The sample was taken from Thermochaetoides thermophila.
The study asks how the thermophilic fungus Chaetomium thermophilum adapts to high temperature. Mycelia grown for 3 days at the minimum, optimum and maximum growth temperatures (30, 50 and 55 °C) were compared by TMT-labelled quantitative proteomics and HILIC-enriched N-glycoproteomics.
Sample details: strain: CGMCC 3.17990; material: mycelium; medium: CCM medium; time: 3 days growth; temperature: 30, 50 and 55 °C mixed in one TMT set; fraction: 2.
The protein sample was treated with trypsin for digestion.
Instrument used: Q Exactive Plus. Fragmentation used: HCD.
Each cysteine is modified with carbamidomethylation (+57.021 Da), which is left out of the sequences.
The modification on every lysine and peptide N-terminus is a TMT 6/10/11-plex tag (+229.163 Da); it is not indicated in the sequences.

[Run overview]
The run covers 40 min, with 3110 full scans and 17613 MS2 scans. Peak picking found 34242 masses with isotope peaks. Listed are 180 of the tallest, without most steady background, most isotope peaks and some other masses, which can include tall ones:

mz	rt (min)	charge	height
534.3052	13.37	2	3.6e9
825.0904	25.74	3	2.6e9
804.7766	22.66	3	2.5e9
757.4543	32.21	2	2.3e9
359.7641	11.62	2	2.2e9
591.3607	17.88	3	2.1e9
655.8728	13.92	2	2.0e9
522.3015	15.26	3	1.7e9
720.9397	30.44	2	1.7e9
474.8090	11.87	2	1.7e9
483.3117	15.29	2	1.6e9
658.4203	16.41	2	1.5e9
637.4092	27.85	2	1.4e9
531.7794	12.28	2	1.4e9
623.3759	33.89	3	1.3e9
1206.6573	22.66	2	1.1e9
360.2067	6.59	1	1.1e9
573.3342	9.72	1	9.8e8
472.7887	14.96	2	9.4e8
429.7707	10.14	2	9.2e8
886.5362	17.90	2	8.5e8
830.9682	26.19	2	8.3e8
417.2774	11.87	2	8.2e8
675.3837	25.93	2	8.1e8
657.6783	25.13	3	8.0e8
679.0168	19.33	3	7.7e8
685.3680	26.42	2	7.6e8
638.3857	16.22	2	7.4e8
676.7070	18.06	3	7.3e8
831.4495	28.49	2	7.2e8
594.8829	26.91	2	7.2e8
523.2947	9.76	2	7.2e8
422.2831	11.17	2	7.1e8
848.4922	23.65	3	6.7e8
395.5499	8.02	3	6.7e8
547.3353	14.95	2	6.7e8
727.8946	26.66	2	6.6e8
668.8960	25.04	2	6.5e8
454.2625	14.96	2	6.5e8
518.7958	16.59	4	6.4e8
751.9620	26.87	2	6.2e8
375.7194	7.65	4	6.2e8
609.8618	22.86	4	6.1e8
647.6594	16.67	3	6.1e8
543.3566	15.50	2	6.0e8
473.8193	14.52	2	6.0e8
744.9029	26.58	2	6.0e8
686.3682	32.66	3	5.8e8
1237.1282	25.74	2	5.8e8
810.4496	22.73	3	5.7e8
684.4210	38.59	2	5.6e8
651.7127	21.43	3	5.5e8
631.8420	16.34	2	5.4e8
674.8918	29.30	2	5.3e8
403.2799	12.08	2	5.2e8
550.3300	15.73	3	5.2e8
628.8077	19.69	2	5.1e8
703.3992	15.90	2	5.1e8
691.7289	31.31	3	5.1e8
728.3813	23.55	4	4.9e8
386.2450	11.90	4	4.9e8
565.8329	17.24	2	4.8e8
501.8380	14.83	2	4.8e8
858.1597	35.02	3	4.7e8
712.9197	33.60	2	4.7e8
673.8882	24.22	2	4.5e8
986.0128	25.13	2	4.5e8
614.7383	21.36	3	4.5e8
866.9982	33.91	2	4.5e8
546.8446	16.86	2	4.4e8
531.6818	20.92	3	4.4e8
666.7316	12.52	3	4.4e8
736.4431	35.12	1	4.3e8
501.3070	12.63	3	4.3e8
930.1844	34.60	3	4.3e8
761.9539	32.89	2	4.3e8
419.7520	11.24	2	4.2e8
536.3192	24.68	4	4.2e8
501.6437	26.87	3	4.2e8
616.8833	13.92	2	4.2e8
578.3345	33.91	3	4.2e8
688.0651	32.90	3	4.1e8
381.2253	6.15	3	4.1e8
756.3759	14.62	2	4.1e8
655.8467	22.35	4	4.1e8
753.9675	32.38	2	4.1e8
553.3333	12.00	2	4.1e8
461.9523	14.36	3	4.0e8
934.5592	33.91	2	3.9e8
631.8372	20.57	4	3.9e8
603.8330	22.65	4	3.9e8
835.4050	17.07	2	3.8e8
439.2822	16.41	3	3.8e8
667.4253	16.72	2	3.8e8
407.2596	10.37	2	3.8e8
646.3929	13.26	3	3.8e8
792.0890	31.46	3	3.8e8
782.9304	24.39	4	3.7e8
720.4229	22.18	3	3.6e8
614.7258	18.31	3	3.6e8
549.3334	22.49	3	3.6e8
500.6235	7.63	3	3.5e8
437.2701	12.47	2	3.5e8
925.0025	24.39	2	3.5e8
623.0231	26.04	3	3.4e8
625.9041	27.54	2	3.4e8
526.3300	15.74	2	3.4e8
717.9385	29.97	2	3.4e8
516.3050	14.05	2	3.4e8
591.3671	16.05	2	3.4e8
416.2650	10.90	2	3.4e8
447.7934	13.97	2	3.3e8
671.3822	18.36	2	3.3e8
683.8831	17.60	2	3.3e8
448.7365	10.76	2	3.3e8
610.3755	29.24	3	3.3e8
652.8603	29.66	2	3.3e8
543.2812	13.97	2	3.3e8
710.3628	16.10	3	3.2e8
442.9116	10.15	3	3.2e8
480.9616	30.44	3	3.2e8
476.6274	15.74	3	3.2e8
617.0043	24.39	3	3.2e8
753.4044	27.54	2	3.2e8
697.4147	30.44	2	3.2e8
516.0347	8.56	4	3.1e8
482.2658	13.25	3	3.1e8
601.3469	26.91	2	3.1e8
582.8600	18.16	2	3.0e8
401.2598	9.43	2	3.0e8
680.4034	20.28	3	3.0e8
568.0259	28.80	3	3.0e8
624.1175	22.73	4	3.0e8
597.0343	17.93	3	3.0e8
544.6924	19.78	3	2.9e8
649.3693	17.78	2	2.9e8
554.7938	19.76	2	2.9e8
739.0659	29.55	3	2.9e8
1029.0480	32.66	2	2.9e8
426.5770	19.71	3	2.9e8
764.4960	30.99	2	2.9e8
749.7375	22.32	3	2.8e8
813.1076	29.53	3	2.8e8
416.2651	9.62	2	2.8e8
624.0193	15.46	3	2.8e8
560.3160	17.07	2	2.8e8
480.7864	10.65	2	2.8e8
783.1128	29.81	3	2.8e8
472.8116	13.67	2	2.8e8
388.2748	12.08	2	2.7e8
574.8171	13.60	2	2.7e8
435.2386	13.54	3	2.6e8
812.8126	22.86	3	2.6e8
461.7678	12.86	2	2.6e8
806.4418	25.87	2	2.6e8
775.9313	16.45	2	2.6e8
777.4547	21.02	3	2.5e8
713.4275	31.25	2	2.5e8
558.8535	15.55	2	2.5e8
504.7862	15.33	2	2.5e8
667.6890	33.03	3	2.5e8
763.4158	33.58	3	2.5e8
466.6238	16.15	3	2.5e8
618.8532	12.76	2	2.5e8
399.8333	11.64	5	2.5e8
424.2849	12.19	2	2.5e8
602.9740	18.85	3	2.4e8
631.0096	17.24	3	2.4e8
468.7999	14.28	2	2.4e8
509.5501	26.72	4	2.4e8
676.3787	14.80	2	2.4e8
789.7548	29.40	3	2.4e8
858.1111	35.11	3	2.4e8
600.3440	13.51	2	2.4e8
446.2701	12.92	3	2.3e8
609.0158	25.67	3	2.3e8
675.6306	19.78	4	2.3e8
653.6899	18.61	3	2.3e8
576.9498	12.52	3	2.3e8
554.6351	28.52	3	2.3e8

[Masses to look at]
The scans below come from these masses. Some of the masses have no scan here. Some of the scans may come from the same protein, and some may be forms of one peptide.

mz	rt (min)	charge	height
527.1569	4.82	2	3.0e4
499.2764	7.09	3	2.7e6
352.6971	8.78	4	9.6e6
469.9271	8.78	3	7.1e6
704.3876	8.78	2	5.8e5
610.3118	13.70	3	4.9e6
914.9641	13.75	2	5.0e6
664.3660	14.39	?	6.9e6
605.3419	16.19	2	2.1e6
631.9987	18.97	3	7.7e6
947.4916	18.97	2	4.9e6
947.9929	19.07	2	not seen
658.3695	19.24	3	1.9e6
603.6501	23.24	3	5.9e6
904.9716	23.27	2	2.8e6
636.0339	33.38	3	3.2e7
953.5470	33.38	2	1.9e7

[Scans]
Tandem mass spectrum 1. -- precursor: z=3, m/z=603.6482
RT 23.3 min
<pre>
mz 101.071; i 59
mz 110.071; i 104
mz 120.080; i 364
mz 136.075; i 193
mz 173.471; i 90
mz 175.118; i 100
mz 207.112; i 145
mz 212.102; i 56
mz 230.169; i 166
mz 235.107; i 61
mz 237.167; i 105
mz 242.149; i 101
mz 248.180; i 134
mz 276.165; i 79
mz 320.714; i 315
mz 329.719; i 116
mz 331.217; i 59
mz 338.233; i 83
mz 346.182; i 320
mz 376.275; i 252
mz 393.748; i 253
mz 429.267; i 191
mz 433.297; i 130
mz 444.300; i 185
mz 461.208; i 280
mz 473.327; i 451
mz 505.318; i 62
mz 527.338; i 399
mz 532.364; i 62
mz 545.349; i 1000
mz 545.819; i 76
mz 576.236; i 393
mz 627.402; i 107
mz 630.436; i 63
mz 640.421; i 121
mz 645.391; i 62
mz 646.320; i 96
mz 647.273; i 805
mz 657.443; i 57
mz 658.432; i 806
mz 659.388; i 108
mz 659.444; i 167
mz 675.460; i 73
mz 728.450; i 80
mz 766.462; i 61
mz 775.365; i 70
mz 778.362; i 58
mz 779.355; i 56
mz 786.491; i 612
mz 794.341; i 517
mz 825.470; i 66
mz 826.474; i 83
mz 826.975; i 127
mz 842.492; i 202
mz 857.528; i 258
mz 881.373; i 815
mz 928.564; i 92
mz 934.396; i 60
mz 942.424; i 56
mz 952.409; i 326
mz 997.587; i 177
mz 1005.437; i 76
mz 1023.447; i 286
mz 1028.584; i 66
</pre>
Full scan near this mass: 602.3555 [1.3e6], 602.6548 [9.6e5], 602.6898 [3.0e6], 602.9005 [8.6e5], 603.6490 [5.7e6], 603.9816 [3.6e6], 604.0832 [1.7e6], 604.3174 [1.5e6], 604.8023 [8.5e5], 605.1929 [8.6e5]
Putative peptide: TITLQAASFADDNGR, high
Peak identities: Q immonium (101.071); F immonium (120.080); y1 (175.118); internal SF-CO (207.112); tag ion (230.169); internal SF (235.107); internal LQ (242.149); b1 (331.217); y3 (346.182); b2 (444.300); y4 (461.208); b3-H2O (527.338); b3 (545.349); y5 (576.236); a4 (630.436); b4-H2O (640.421); y6 (647.273); b4 (658.432); b5 (786.491); y7 (794.341); b6 (857.528); y8 (881.373); b7 (928.564); y9-H2O (934.396); y9 (952.409); b8-H2O (997.587); y10-H2O (1005.437); y10 (1023.447)

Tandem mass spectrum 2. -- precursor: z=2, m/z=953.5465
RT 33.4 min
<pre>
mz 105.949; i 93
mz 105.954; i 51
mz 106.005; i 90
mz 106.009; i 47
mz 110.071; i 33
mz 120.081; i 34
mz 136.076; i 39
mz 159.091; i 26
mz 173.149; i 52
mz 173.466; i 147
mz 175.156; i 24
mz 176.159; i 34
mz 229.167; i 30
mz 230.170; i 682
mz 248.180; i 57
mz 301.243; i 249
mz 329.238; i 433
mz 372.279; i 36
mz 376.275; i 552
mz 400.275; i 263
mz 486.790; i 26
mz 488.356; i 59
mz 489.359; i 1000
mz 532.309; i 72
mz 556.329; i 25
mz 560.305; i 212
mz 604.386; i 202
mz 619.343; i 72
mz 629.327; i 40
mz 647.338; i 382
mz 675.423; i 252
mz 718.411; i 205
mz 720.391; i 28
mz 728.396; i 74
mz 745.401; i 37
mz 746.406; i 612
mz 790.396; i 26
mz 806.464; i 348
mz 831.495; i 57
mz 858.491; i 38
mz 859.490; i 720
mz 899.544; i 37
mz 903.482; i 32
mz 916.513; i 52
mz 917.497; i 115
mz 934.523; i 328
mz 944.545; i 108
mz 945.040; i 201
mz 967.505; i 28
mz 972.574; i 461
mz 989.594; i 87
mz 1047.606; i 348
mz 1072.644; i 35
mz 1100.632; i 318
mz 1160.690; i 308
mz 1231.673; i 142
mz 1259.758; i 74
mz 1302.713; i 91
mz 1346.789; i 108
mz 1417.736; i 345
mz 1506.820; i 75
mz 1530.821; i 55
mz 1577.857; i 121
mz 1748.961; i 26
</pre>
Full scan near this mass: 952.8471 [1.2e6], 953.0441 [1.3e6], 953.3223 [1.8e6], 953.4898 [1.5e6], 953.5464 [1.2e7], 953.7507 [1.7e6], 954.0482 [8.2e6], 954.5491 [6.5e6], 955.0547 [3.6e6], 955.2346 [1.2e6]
Putative peptide: VACSVLLQMADIK, high
Peak identities: tag ion (230.170); a1 (301.243); b1 (329.238); a2 (372.279); y1 (376.275); b2 (400.275); y2 (489.359); a3 (532.309); b3 (560.305); y3 (604.386); a4 (619.343); b4-H2O (629.327); b4 (647.338); y4 (675.423); a5 (718.411); b5-H2O (728.396); y11-NH3^2 (745.401); b5 (746.406); y5 (806.464); a6 (831.495); b6 (859.490); y6-H2O (916.513); y6-NH3 (917.497); y6 (934.523); p-H2O^2 (944.545); p-NH3^2 (945.040); b7 (972.574); y7 (1047.606); a8 (1072.644); b8 (1100.632); y8 (1160.690); b9 (1231.673); y9 (1259.758); b10 (1302.713); y10 (1346.789); b11 (1417.736); y11 (1506.820); b12 (1530.821); y12 (1577.857)

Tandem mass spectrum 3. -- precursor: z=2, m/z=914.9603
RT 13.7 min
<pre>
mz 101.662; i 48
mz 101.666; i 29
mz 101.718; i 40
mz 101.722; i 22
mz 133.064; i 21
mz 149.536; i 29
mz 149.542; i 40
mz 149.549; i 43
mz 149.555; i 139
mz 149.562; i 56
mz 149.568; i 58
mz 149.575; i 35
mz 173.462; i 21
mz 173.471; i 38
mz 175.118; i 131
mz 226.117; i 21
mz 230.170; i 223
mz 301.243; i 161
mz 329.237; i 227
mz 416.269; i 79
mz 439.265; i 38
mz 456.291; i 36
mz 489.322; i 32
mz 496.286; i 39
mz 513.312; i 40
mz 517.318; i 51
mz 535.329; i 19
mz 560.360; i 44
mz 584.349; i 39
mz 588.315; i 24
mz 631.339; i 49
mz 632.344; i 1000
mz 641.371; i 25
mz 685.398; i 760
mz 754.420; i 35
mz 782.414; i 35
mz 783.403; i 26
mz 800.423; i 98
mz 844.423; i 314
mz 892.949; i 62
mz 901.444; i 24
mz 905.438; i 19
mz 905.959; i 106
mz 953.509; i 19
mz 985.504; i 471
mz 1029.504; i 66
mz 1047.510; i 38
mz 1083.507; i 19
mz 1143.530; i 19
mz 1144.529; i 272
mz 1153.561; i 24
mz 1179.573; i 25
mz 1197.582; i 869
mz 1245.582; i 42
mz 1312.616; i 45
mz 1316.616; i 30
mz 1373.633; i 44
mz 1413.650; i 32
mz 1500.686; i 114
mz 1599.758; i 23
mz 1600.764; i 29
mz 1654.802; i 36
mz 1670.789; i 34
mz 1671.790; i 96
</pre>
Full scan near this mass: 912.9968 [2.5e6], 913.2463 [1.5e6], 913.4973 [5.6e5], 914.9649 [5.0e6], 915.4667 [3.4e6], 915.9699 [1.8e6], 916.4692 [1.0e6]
Putative peptide: VSTDPDGQN(+0.98)TAGPAIR, high
Peak identities: y1 (175.118); internal AGP (226.117); tag ion (230.170); a1 (301.243); b1 (329.237); b2 (416.269); y4-NH3 (439.265); y4 (456.291); a3 (489.322); y5-NH3 (496.286); y5 (513.312); b3 (517.318); y6 (584.349); b4 (632.344); y7 (685.398); y8-H2O (782.414); y8-NH3 (783.403); y8 (800.423); b6 (844.423); b7 (901.444); p-H2O^2 (905.959); y10 (985.504); b8 (1029.504); y11-NH3 (1083.507); b9 (1144.529); y12-H2O (1179.573); y12 (1197.582); b10 (1245.582); y13 (1312.616); b11 (1316.616); b12 (1373.633); y14 (1413.650); y15 (1500.686); b15 (1654.802)

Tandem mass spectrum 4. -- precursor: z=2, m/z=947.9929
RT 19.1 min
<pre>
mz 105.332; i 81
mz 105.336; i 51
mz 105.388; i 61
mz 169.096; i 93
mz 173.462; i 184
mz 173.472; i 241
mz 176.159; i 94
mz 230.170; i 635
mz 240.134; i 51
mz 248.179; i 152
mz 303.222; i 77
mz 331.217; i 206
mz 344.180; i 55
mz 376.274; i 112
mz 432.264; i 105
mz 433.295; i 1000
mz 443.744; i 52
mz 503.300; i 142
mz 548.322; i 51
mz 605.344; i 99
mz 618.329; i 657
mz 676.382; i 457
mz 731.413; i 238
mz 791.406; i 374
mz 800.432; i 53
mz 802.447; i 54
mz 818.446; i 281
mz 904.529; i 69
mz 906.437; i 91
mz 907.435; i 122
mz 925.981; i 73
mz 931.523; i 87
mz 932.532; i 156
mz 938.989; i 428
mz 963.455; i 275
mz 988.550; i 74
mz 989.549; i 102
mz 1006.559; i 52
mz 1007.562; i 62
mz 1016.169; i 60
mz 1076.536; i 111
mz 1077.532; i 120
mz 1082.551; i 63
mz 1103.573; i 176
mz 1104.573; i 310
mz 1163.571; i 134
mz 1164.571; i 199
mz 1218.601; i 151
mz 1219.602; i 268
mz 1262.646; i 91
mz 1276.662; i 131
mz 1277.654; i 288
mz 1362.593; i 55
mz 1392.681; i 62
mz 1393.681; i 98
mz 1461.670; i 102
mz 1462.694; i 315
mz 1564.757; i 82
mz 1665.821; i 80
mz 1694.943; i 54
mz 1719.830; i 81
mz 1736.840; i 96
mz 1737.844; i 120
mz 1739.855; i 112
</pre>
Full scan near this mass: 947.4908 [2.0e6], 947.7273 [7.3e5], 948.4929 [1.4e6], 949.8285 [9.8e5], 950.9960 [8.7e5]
Putative peptide: TTADLSLGN(+0.98)DAGDGK picked at isotope +1, fairly high
Peak identities: tag ion (230.170); a1 (303.222); b1 (331.217); y1 (376.274); b2 (432.264); y2 (433.295); b3 (503.300); y3 (548.322); y4 (605.344); b4 (618.329); y5 (676.382); b5 (731.413); y6 (791.406); b6-H2O (800.432); b6 (818.446); y7 (906.437); y7 iso1 (907.435); b7 (931.523); b7 iso1 (932.532); y8 (963.455); b8 (988.550); b8 iso1 (989.549); y9 (1076.536); y9 iso1 (1077.532); b9 (1103.573); b9 iso1 (1104.573); y10 (1163.571); y10 iso1 (1164.571); b10 (1218.601); b10 iso1 (1219.602); y11 (1276.662); y11 iso1 (1277.654); b13 (1461.670)

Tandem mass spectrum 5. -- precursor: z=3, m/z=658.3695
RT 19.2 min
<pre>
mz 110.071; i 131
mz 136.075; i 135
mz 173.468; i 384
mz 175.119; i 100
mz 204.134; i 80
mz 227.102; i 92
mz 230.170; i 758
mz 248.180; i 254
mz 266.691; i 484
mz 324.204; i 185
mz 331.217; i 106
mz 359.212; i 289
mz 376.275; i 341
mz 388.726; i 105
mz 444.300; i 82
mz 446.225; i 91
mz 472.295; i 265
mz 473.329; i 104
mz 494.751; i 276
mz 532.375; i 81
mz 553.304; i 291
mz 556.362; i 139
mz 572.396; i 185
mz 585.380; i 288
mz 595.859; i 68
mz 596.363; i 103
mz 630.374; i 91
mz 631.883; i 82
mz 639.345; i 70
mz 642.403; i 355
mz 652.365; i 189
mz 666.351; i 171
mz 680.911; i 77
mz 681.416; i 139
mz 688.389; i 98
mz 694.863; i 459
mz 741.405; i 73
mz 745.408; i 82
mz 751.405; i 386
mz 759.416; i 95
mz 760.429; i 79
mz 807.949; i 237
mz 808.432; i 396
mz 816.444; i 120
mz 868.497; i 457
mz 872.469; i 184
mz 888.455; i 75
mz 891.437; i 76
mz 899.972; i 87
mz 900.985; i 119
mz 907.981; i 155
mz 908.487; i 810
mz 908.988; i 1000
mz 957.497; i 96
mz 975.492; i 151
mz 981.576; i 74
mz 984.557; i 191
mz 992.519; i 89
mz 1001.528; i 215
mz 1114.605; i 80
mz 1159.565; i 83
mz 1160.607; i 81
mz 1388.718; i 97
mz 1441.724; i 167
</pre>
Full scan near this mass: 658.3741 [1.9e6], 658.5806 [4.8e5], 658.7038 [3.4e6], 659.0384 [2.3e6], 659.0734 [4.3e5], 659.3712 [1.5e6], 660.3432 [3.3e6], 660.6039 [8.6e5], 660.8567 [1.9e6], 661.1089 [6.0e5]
Putative peptide: EILGPEISEEDRK, high
Peak identities: internal PE (227.102); tag ion (230.170); y2^2 (266.691); y3^2 (324.204); a1 (331.217); b1 (359.212); y1 (376.275); y4^2 (388.726); a2 (444.300); b2 (472.295); y2 (532.375); y7^2 (553.304); b3 (585.380); y3-NH3 (630.374); b4 (642.403); p-H2O^3 (652.365); y9^2 (666.351); y10^2 (694.863); y11^2 (751.405); y4-NH3 (759.416); y12^2 (807.949); b6 (868.497); y5-NH3 (888.455); y6-NH3 (975.492); b7 (981.576); y6 (992.519); y10 (1388.718); b11 (1441.724)

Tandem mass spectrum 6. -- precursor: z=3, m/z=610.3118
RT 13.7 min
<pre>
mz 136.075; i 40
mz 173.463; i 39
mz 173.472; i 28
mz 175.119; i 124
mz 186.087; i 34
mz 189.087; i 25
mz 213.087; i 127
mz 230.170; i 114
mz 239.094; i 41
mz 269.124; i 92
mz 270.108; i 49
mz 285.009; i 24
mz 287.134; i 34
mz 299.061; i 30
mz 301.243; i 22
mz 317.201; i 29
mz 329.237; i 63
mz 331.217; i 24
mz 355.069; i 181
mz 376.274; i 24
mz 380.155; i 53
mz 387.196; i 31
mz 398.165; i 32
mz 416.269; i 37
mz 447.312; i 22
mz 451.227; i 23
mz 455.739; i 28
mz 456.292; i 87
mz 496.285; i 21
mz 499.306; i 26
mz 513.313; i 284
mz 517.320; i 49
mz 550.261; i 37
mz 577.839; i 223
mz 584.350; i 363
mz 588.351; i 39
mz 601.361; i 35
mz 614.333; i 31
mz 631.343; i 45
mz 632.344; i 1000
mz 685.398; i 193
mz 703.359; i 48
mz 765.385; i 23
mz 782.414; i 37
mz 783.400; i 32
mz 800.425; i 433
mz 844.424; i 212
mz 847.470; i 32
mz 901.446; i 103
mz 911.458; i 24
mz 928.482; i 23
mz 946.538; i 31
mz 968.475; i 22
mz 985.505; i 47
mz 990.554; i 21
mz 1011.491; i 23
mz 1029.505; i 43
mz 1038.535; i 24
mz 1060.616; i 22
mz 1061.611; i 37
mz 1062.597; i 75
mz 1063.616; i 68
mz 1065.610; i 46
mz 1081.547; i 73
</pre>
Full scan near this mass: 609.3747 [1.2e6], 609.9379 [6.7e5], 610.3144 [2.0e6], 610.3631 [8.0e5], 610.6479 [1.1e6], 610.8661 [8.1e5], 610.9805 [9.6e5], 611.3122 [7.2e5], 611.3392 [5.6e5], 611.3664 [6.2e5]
The same neutral mass as scan 3, in a different charge state and at about the same time. Recurring here: that scan's b8, y1, y4, y5, y6, y7, y8 and y10.
Putative peptide: VSTDPDGQN(+0.98)TAGPAIR, high
Peak identities: y1 (175.119); internal GQ (186.087); internal ST (189.087); internal DP (213.087); tag ion (230.170); internal PDG (270.108); a1 (301.243); b1 (329.237); internal PDGQ (398.165); b2 (416.269); y9-H2O^2 (455.739); y4 (456.292); y5-NH3 (496.285); b3-H2O (499.306); y5 (513.313); b3 (517.320); y6 (584.350); b4-H2O (614.333); b4 (632.344); y7 (685.398); y8-H2O (782.414); y8-NH3 (783.400); y8 (800.425); b6 (844.424); b7 (901.446); y9-NH3 (911.458); y9 (928.482); y10-NH3 (968.475); y10 (985.505); b8-H2O (1011.491); b8 (1029.505)

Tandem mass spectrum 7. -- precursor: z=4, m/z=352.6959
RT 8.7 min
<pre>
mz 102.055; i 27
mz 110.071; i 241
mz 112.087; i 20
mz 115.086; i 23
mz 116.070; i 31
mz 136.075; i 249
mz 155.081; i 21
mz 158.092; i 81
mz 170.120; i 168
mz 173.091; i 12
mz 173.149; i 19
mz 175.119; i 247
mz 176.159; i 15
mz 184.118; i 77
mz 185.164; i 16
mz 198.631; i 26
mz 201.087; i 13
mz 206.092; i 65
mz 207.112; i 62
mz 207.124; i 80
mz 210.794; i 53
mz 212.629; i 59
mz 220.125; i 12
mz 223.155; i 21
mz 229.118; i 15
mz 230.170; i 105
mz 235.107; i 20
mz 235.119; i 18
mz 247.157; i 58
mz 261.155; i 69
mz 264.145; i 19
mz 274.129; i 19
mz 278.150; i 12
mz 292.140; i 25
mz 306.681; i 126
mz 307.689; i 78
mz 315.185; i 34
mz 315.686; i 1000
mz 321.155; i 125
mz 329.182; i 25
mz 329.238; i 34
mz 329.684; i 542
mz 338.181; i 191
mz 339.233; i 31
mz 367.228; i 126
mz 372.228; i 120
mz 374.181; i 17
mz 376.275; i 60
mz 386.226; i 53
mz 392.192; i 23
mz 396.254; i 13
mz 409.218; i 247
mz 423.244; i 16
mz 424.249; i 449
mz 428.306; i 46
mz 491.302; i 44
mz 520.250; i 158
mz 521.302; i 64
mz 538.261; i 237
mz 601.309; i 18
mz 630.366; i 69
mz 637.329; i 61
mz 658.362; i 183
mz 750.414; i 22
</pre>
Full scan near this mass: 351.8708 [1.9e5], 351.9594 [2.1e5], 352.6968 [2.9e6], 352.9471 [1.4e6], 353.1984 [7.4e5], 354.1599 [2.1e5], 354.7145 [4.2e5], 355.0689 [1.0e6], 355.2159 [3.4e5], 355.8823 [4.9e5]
Putative peptide: HGPHIVEAYR, high
Peak identities: E immonium (102.055); H immonium (110.071); R-NH3 immonium (112.087); Y immonium (136.075); internal GP (155.081); y1-NH3 (158.092); internal EA-CO (173.091); y1 (175.119); b1^2 (184.118); internal EA (201.087); internal AY-CO (207.112); internal PH-CO (207.124); b2^2 (212.629); b4^3 (220.125); internal VE (229.118); tag ion (230.170); internal AY (235.107); internal PH (235.119); b3^2 (261.155); internal GPH (292.140); y2-NH3 (321.155); b4^2 (329.684); y2 (338.181); a1 (339.233); b1 (367.228); b5^2 (386.226); y3-NH3 (392.192); a2 (396.254); y3 (409.218); b2 (424.249); y4-H2O (520.250); b3 (521.302); y4 (538.261); a4 (630.366); y5 (637.329); b4 (658.362); y6 (750.414)

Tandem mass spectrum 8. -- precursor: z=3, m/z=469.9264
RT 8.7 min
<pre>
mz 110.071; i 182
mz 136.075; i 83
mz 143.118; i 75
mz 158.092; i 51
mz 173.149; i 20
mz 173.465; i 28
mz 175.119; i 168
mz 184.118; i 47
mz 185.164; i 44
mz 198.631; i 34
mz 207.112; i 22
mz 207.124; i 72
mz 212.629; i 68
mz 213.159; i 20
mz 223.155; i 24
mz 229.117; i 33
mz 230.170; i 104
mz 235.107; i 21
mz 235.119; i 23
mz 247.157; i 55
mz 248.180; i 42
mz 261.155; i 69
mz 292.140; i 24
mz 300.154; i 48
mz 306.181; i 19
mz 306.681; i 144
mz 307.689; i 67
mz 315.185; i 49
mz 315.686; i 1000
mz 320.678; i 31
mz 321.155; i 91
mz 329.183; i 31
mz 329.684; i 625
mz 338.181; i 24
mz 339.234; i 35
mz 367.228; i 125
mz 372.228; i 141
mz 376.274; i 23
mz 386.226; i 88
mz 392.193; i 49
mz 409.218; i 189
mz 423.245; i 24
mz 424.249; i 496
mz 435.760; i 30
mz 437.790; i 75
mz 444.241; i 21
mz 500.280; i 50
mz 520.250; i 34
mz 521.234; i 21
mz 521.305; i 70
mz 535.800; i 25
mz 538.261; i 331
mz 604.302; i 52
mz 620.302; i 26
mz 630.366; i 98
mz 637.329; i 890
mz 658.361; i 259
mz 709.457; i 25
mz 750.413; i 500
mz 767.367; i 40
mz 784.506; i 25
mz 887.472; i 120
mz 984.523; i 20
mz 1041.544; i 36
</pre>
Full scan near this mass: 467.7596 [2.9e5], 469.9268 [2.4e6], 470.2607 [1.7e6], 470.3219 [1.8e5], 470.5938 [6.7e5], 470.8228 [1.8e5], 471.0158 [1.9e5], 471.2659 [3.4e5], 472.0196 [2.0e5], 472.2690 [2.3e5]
The same neutral mass as scan 7, at another charge and at about the same time. Shared peaks include scan 7's b4^2, b5^2, y1, y2, y3, y4, y5 and y6.
Putative peptide: HGPHIVEAYR, high
Peak identities: H immonium (110.071); Y immonium (136.075); y1-NH3 (158.092); y1 (175.119); b1^2 (184.118); internal IV-CO (185.164); internal AY-CO (207.112); internal PH-CO (207.124); b2^2 (212.629); internal IV (213.159); internal VE (229.117); tag ion (230.170); internal AY (235.107); internal PH (235.119); b3^2 (261.155); internal GPH (292.140); internal VEA (300.154); b4-H2O^2 (320.678); y2-NH3 (321.155); b4^2 (329.684); y2 (338.181); a1 (339.234); b1 (367.228); b5^2 (386.226); y3-NH3 (392.193); y3 (409.218); b2 (424.249); b6^2 (435.760); y7^2 (444.241); b7^2 (500.280); y4-H2O (520.250); y4-NH3 (521.234); b3 (521.305); b8^2 (535.800); y4 (538.261); y5-NH3 (620.302); a4 (630.366); y5 (637.329); b4 (658.361); y6 (750.413); y7 (887.472); y8 (984.523); y9 (1041.544)

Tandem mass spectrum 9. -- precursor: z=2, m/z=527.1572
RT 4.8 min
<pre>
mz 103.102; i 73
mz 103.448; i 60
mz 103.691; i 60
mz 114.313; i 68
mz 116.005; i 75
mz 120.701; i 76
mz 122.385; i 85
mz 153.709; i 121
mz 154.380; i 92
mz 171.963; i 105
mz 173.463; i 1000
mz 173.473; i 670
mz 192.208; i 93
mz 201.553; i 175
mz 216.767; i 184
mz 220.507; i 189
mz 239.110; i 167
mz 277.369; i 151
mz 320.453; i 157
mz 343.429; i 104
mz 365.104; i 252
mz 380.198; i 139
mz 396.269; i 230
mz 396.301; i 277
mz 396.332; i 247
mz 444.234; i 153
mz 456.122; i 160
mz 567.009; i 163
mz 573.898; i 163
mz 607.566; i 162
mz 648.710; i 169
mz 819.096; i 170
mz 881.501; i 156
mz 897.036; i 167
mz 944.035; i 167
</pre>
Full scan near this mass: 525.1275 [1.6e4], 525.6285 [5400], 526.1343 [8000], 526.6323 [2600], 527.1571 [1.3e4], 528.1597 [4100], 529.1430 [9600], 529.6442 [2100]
Putative peptide: unassigned

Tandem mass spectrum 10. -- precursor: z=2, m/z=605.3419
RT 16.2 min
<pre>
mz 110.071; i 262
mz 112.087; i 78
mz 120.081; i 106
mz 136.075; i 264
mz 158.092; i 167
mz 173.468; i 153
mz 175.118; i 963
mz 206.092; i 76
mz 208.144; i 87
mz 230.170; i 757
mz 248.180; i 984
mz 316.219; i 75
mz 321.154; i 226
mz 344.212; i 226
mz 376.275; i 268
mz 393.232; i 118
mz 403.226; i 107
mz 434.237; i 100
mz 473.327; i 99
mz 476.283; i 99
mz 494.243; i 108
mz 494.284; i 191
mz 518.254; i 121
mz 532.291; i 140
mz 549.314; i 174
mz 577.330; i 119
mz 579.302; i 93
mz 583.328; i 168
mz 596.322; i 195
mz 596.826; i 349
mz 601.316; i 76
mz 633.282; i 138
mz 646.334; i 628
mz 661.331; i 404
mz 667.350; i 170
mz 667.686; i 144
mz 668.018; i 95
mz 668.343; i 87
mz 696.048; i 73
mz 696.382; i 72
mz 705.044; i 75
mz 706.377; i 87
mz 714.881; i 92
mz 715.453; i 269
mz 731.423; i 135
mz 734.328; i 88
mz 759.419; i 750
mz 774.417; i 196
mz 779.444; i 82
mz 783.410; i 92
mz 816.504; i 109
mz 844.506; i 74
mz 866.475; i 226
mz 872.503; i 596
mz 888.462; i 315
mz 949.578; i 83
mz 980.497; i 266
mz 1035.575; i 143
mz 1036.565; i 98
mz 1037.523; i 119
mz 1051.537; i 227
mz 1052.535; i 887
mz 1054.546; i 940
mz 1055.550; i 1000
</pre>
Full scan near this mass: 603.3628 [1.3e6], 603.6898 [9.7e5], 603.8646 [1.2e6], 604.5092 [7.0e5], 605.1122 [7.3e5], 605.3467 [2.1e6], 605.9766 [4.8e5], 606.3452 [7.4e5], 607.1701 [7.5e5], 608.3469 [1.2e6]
Putative peptide: NSTNLLYR, high
Peak identities: R-NH3 immonium (112.087); Y immonium (136.075); y1-NH3 (158.092); y1 (175.118); tag ion (230.170); a1 (316.219); y2-NH3 (321.154); b1 (344.212); y3-NH3 (434.237); b3 (532.291); p-NH3^2 (596.826); b4 (646.334); a5 (731.423); b5 (759.419); y6 (779.444); a6 (844.506); y7 (866.475); b6 (872.503); b7 (1035.575)

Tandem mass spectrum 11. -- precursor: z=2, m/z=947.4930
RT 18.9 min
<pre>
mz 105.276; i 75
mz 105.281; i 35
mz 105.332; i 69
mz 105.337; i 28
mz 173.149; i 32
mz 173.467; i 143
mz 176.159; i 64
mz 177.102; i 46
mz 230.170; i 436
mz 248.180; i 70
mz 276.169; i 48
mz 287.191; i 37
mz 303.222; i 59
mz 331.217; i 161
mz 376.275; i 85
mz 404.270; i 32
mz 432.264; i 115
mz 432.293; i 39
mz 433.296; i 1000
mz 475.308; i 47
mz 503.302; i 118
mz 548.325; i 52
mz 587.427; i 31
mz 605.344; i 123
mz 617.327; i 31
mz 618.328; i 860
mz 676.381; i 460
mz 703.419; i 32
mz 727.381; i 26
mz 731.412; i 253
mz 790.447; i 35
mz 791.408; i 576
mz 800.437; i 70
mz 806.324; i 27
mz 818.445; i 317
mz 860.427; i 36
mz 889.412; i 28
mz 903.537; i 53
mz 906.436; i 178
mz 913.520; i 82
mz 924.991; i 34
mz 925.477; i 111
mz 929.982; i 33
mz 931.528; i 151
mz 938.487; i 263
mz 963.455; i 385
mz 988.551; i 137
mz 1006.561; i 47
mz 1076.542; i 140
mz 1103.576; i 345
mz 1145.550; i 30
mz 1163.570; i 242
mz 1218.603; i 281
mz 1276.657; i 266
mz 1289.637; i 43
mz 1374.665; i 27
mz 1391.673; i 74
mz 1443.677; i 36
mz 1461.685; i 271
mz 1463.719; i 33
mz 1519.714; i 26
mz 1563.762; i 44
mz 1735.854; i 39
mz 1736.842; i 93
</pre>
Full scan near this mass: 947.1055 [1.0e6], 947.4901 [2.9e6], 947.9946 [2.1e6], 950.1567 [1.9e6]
Putative peptide: TTADLSLGN(+0.98)DAGDGK, high
Peak identities: tag ion (230.170); a1 (303.222); b1 (331.217); y1 (376.275); a2 (404.270); b2 (432.264); y2 (433.296); a3 (475.308); b3 (503.302); y3 (548.325); y4 (605.344); b4 (618.328); y5 (676.381); a5 (703.419); b5 (731.412); a6 (790.447); y6 (791.408); b6-H2O (800.437); b6 (818.445); y7-NH3 (889.412); a7 (903.537); y7 (906.436); b7-H2O (913.520); b7 (931.528); p-H2O^2 (938.487); y8 (963.455); b8 (988.551); y9 (1076.542); b9 (1103.576); y10 (1163.570); b10 (1218.603); y11 (1276.657); b11 (1289.637); y12-NH3 (1374.665); y12 (1391.673); b13-H2O (1443.677); b13 (1461.685); y14 (1563.762)

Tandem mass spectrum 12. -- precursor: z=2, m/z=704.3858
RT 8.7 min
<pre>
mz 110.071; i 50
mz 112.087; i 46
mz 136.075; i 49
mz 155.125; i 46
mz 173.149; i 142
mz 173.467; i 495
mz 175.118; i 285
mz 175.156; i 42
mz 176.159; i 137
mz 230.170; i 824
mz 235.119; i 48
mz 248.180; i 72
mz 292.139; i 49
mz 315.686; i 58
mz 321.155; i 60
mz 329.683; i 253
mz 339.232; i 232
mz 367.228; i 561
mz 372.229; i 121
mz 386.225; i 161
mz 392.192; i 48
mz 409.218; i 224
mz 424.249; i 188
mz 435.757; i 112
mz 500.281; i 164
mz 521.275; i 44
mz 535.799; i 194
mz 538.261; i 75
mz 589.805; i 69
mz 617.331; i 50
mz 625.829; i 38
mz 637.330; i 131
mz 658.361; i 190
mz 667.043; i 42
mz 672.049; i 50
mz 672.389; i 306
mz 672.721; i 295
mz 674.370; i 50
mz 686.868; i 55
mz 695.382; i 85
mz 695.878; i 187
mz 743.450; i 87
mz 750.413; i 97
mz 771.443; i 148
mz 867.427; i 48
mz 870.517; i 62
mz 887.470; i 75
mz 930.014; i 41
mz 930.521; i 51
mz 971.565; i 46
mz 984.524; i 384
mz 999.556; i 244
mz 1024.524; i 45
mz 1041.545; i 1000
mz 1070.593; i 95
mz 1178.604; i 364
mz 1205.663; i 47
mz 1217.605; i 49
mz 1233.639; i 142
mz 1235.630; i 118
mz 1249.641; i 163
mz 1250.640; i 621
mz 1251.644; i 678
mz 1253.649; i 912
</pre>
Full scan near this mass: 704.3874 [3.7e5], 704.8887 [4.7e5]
Same neutral mass as scan 8, in a different charge state and at about the same time. Recurring here: that scan's y1, y3, y4, y5, y6, y7, y8 and y9.
Putative peptide: HGPHIVEAYR, high
Peak identities: H immonium (110.071); R-NH3 immonium (112.087); Y immonium (136.075); y1 (175.118); tag ion (230.170); internal PH (235.119); internal GPH (292.139); y2-NH3 (321.155); a1 (339.232); b1 (367.228); b5^2 (386.225); y3-NH3 (392.192); y3 (409.218); b2 (424.249); b6^2 (435.757); b7^2 (500.281); y9^2 (521.275); b8^2 (535.799); y4 (538.261); b9^2 (617.331); y5 (637.330); b4 (658.361); p-H2O^2 (695.382); p-NH3^2 (695.878); a5 (743.450); y6 (750.413); b5 (771.443); b6 (870.517); y7 (887.470); a7 (971.565); y8 (984.524); b7 (999.556); y9-NH3 (1024.524); y9 (1041.545); b8 (1070.593)

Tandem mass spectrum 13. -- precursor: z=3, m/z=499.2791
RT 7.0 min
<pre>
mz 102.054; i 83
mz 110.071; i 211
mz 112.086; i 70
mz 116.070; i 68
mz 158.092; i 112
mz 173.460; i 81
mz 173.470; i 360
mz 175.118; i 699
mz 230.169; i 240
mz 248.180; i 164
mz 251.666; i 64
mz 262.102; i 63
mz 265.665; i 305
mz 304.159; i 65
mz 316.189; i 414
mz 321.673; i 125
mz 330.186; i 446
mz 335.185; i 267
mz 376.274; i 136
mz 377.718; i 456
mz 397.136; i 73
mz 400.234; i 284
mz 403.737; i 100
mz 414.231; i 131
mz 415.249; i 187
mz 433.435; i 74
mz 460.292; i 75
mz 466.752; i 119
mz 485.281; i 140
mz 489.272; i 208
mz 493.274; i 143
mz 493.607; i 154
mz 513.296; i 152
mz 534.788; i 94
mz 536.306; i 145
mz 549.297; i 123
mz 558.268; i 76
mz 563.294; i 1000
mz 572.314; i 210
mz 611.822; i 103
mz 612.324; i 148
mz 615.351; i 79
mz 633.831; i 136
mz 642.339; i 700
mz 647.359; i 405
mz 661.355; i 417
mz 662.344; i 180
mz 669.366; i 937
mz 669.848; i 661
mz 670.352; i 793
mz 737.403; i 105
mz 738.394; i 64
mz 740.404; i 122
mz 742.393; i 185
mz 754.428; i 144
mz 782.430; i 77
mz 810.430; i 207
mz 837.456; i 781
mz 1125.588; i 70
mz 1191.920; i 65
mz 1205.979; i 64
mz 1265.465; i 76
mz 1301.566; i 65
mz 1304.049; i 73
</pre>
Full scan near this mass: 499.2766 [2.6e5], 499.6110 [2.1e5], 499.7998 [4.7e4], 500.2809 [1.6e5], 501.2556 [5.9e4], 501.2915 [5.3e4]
Putative peptide: SGREPAPSGGPVR, fairly high
Peak identities: E immonium (102.054); R-NH3 immonium (112.086); y1-NH3 (158.092); y1 (175.118); tag ion (230.169); b3^2 (265.665); b4-NH3^2 (321.673); b4^2 (330.186); y7^2 (335.185); b6^2 (414.231); y5 (485.281); p-H2O^3 (493.274); p-H2O^3 iso1 (493.607); b3-NH3 (513.296); b9^2 (534.788); b10^2 (563.294); y6 (572.314); b11^2 (611.822); b11^2 iso1 (612.324); b4-NH3 (642.339); b12^2 (661.355); y7 (669.366); y8 (740.404); b6-NH3 (810.430); y9 (837.456); b10 (1125.588)

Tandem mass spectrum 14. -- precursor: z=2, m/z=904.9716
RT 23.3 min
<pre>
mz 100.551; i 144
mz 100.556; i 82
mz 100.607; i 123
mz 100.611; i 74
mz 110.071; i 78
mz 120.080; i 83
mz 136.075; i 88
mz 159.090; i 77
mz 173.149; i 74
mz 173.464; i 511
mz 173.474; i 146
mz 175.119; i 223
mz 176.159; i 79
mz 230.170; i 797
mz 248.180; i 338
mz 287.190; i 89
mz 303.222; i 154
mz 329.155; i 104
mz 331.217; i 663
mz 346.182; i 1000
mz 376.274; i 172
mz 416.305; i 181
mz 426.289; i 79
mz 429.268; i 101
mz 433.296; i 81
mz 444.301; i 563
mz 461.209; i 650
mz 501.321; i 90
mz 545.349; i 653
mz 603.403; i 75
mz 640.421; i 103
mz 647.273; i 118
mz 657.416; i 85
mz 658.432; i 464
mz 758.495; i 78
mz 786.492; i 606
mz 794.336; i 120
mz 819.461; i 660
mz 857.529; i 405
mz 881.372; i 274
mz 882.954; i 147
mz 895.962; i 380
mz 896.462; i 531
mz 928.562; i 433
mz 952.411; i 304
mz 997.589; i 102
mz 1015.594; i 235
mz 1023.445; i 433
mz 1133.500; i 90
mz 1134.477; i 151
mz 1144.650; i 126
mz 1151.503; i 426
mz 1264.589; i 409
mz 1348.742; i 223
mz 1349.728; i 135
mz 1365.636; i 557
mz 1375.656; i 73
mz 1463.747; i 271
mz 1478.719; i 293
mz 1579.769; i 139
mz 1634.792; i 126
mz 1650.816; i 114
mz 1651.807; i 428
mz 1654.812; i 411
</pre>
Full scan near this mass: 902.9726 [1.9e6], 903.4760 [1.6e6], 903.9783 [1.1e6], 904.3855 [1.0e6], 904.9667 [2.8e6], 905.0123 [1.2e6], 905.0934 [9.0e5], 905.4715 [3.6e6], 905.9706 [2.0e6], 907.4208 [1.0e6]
The same neutral mass as scan 1, at another charge and at about the same time. The peaks in common include that scan's y1, y3, y4, y6, y7, y8, y9 and y10.
Putative peptide: TITLQAASFADDNGR, high
Peak identities: F immonium (120.080); y1 (175.119); tag ion (230.170); a1 (303.222); y3-NH3 (329.155); b1 (331.217); y3 (346.182); a2 (416.305); b2-H2O (426.289); b2 (444.301); y4 (461.209); b3 (545.349); b4-H2O (640.421); y6 (647.273); b4 (658.432); a5 (758.495); b5 (786.492); y7 (794.336); b6 (857.529); y8 (881.372); p-H2O^2 (895.962); p-NH3^2 (896.462); b7 (928.562); y9 (952.411); b8-H2O (997.589); b8 (1015.594); y10 (1023.445); y11-H2O (1133.500); y11-NH3 (1134.477); b9-H2O (1144.650); y11 (1151.503); y12 (1264.589); y13 (1365.636); b12 (1463.747); y14 (1478.719)

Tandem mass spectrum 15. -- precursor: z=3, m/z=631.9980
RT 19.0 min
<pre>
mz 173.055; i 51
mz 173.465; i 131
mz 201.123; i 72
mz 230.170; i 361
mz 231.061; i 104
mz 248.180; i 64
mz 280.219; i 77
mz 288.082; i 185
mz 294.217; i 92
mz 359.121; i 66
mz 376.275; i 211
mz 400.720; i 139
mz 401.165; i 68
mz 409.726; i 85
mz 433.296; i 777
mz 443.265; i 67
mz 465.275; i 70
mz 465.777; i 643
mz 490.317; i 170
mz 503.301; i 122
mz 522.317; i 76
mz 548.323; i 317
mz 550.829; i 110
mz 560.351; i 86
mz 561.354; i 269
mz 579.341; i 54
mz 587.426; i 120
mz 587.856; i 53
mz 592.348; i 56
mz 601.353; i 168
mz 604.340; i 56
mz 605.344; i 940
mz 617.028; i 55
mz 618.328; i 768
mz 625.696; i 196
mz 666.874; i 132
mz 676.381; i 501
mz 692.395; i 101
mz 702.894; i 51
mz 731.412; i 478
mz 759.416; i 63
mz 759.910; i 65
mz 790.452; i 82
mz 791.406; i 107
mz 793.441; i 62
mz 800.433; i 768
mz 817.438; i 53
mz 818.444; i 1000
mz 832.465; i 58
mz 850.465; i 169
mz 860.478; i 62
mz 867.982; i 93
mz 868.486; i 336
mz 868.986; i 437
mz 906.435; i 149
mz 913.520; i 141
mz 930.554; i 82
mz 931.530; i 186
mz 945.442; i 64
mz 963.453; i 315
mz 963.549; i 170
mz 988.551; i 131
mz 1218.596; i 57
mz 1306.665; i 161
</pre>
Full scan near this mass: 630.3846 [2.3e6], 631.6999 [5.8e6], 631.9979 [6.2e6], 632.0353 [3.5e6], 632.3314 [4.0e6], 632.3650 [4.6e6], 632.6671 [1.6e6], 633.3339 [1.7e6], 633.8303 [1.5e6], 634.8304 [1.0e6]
The same neutral mass as scan 11, in a different charge state and at about the same time. Recurring here: that scan's y1, y2, y3, y4, y5, y6, y7 and y8.
Putative peptide: TTADLSLGN(+0.98)DAGDGK, high
Peak identities: internal GN(+0.98) (173.055); internal LS (201.123); tag ion (230.170); internal N(+0.98)D (231.061); internal GN(+0.98)D (288.082); internal GN(+0.98)DA (359.121); y1 (376.275); internal LGN(+0.98)D (401.165); y2 (433.296); b3 (503.301); y3 (548.323); y4 (605.344); b4 (618.328); y5 (676.381); b5 (731.412); a6 (790.452); y6 (791.406); b6-H2O (800.433); b6 (818.444); y7 (906.435); b7-H2O (913.520); b7 (931.530); y8-H2O (945.442); y8 (963.453); b8 (988.551); b10 (1218.596)

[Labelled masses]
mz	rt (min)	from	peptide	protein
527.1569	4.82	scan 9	unknown	-
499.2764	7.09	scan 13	SGREPAPSGGPVR	THO complex subunit 2 (G0S891)
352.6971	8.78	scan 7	HGPHIVEAYR	NIC96
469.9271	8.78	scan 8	HGPHIVEAYR	NIC96
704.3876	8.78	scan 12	HGPHIVEAYR	NIC96
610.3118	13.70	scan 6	VSTDPDGQN(+0.98)TAGPAIR	D-xylose 1-dehydrogenase (NADP(+), D-xylono-1,5-lactone-forming) (G0S017)
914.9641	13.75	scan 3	VSTDPDGQN(+0.98)TAGPAIR	D-xylose 1-dehydrogenase (NADP(+), D-xylono-1,5-lactone-forming) (G0S017)
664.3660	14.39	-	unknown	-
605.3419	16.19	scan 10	NSTNLLYR	THO complex subunit 2 (G0S891)
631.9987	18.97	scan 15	TTADLSLGN(+0.98)DAGDGK	D-xylose 1-dehydrogenase (NADP(+), D-xylono-1,5-lactone-forming) (G0S017)
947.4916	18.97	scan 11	TTADLSLGN(+0.98)DAGDGK	D-xylose 1-dehydrogenase (NADP(+), D-xylono-1,5-lactone-forming) (G0S017)
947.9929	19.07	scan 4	TTADLSLGN(+0.98)DAGDGK picked at isotope +1	D-xylose 1-dehydrogenase (NADP(+), D-xylono-1,5-lactone-forming) (G0S017)
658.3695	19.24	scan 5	EILGPEISEEDRK	THO complex subunit 2 (G0S891)
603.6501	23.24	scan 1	TITLQAASFADDNGR	NIC96
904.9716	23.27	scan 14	TITLQAASFADDNGR	NIC96
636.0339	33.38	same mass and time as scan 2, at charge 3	VACSVLLQMADIK	NIC96
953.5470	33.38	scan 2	VACSVLLQMADIK	NIC96

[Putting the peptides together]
- Scans 1, 2, 7, 8, 12 and 14: 3 peptides of Nucleoporin NIC96 (NIC96, G0S024, Chaetomium thermophilum). These scans cover residues 436-445, 869-883 and 981-993 of its 1112 residues.
- Scans 3, 4, 6, 11 and 15: 2 peptides of D-xylose 1-dehydrogenase (NADP(+), D-xylono-1,5-lactone-forming) (CTHT_0008410, G0S017, Chaetomium thermophilum). These scans cover residues 164-178 and 262-277 of its 391 residues.
- Scans 5, 10 and 13: 3 peptides of THO complex subunit 2 (CTHT_0037990, G0S891, Chaetomium thermophilum). These scans cover residues 200-212, 281-288 and 2511-2523 of its 2651 residues.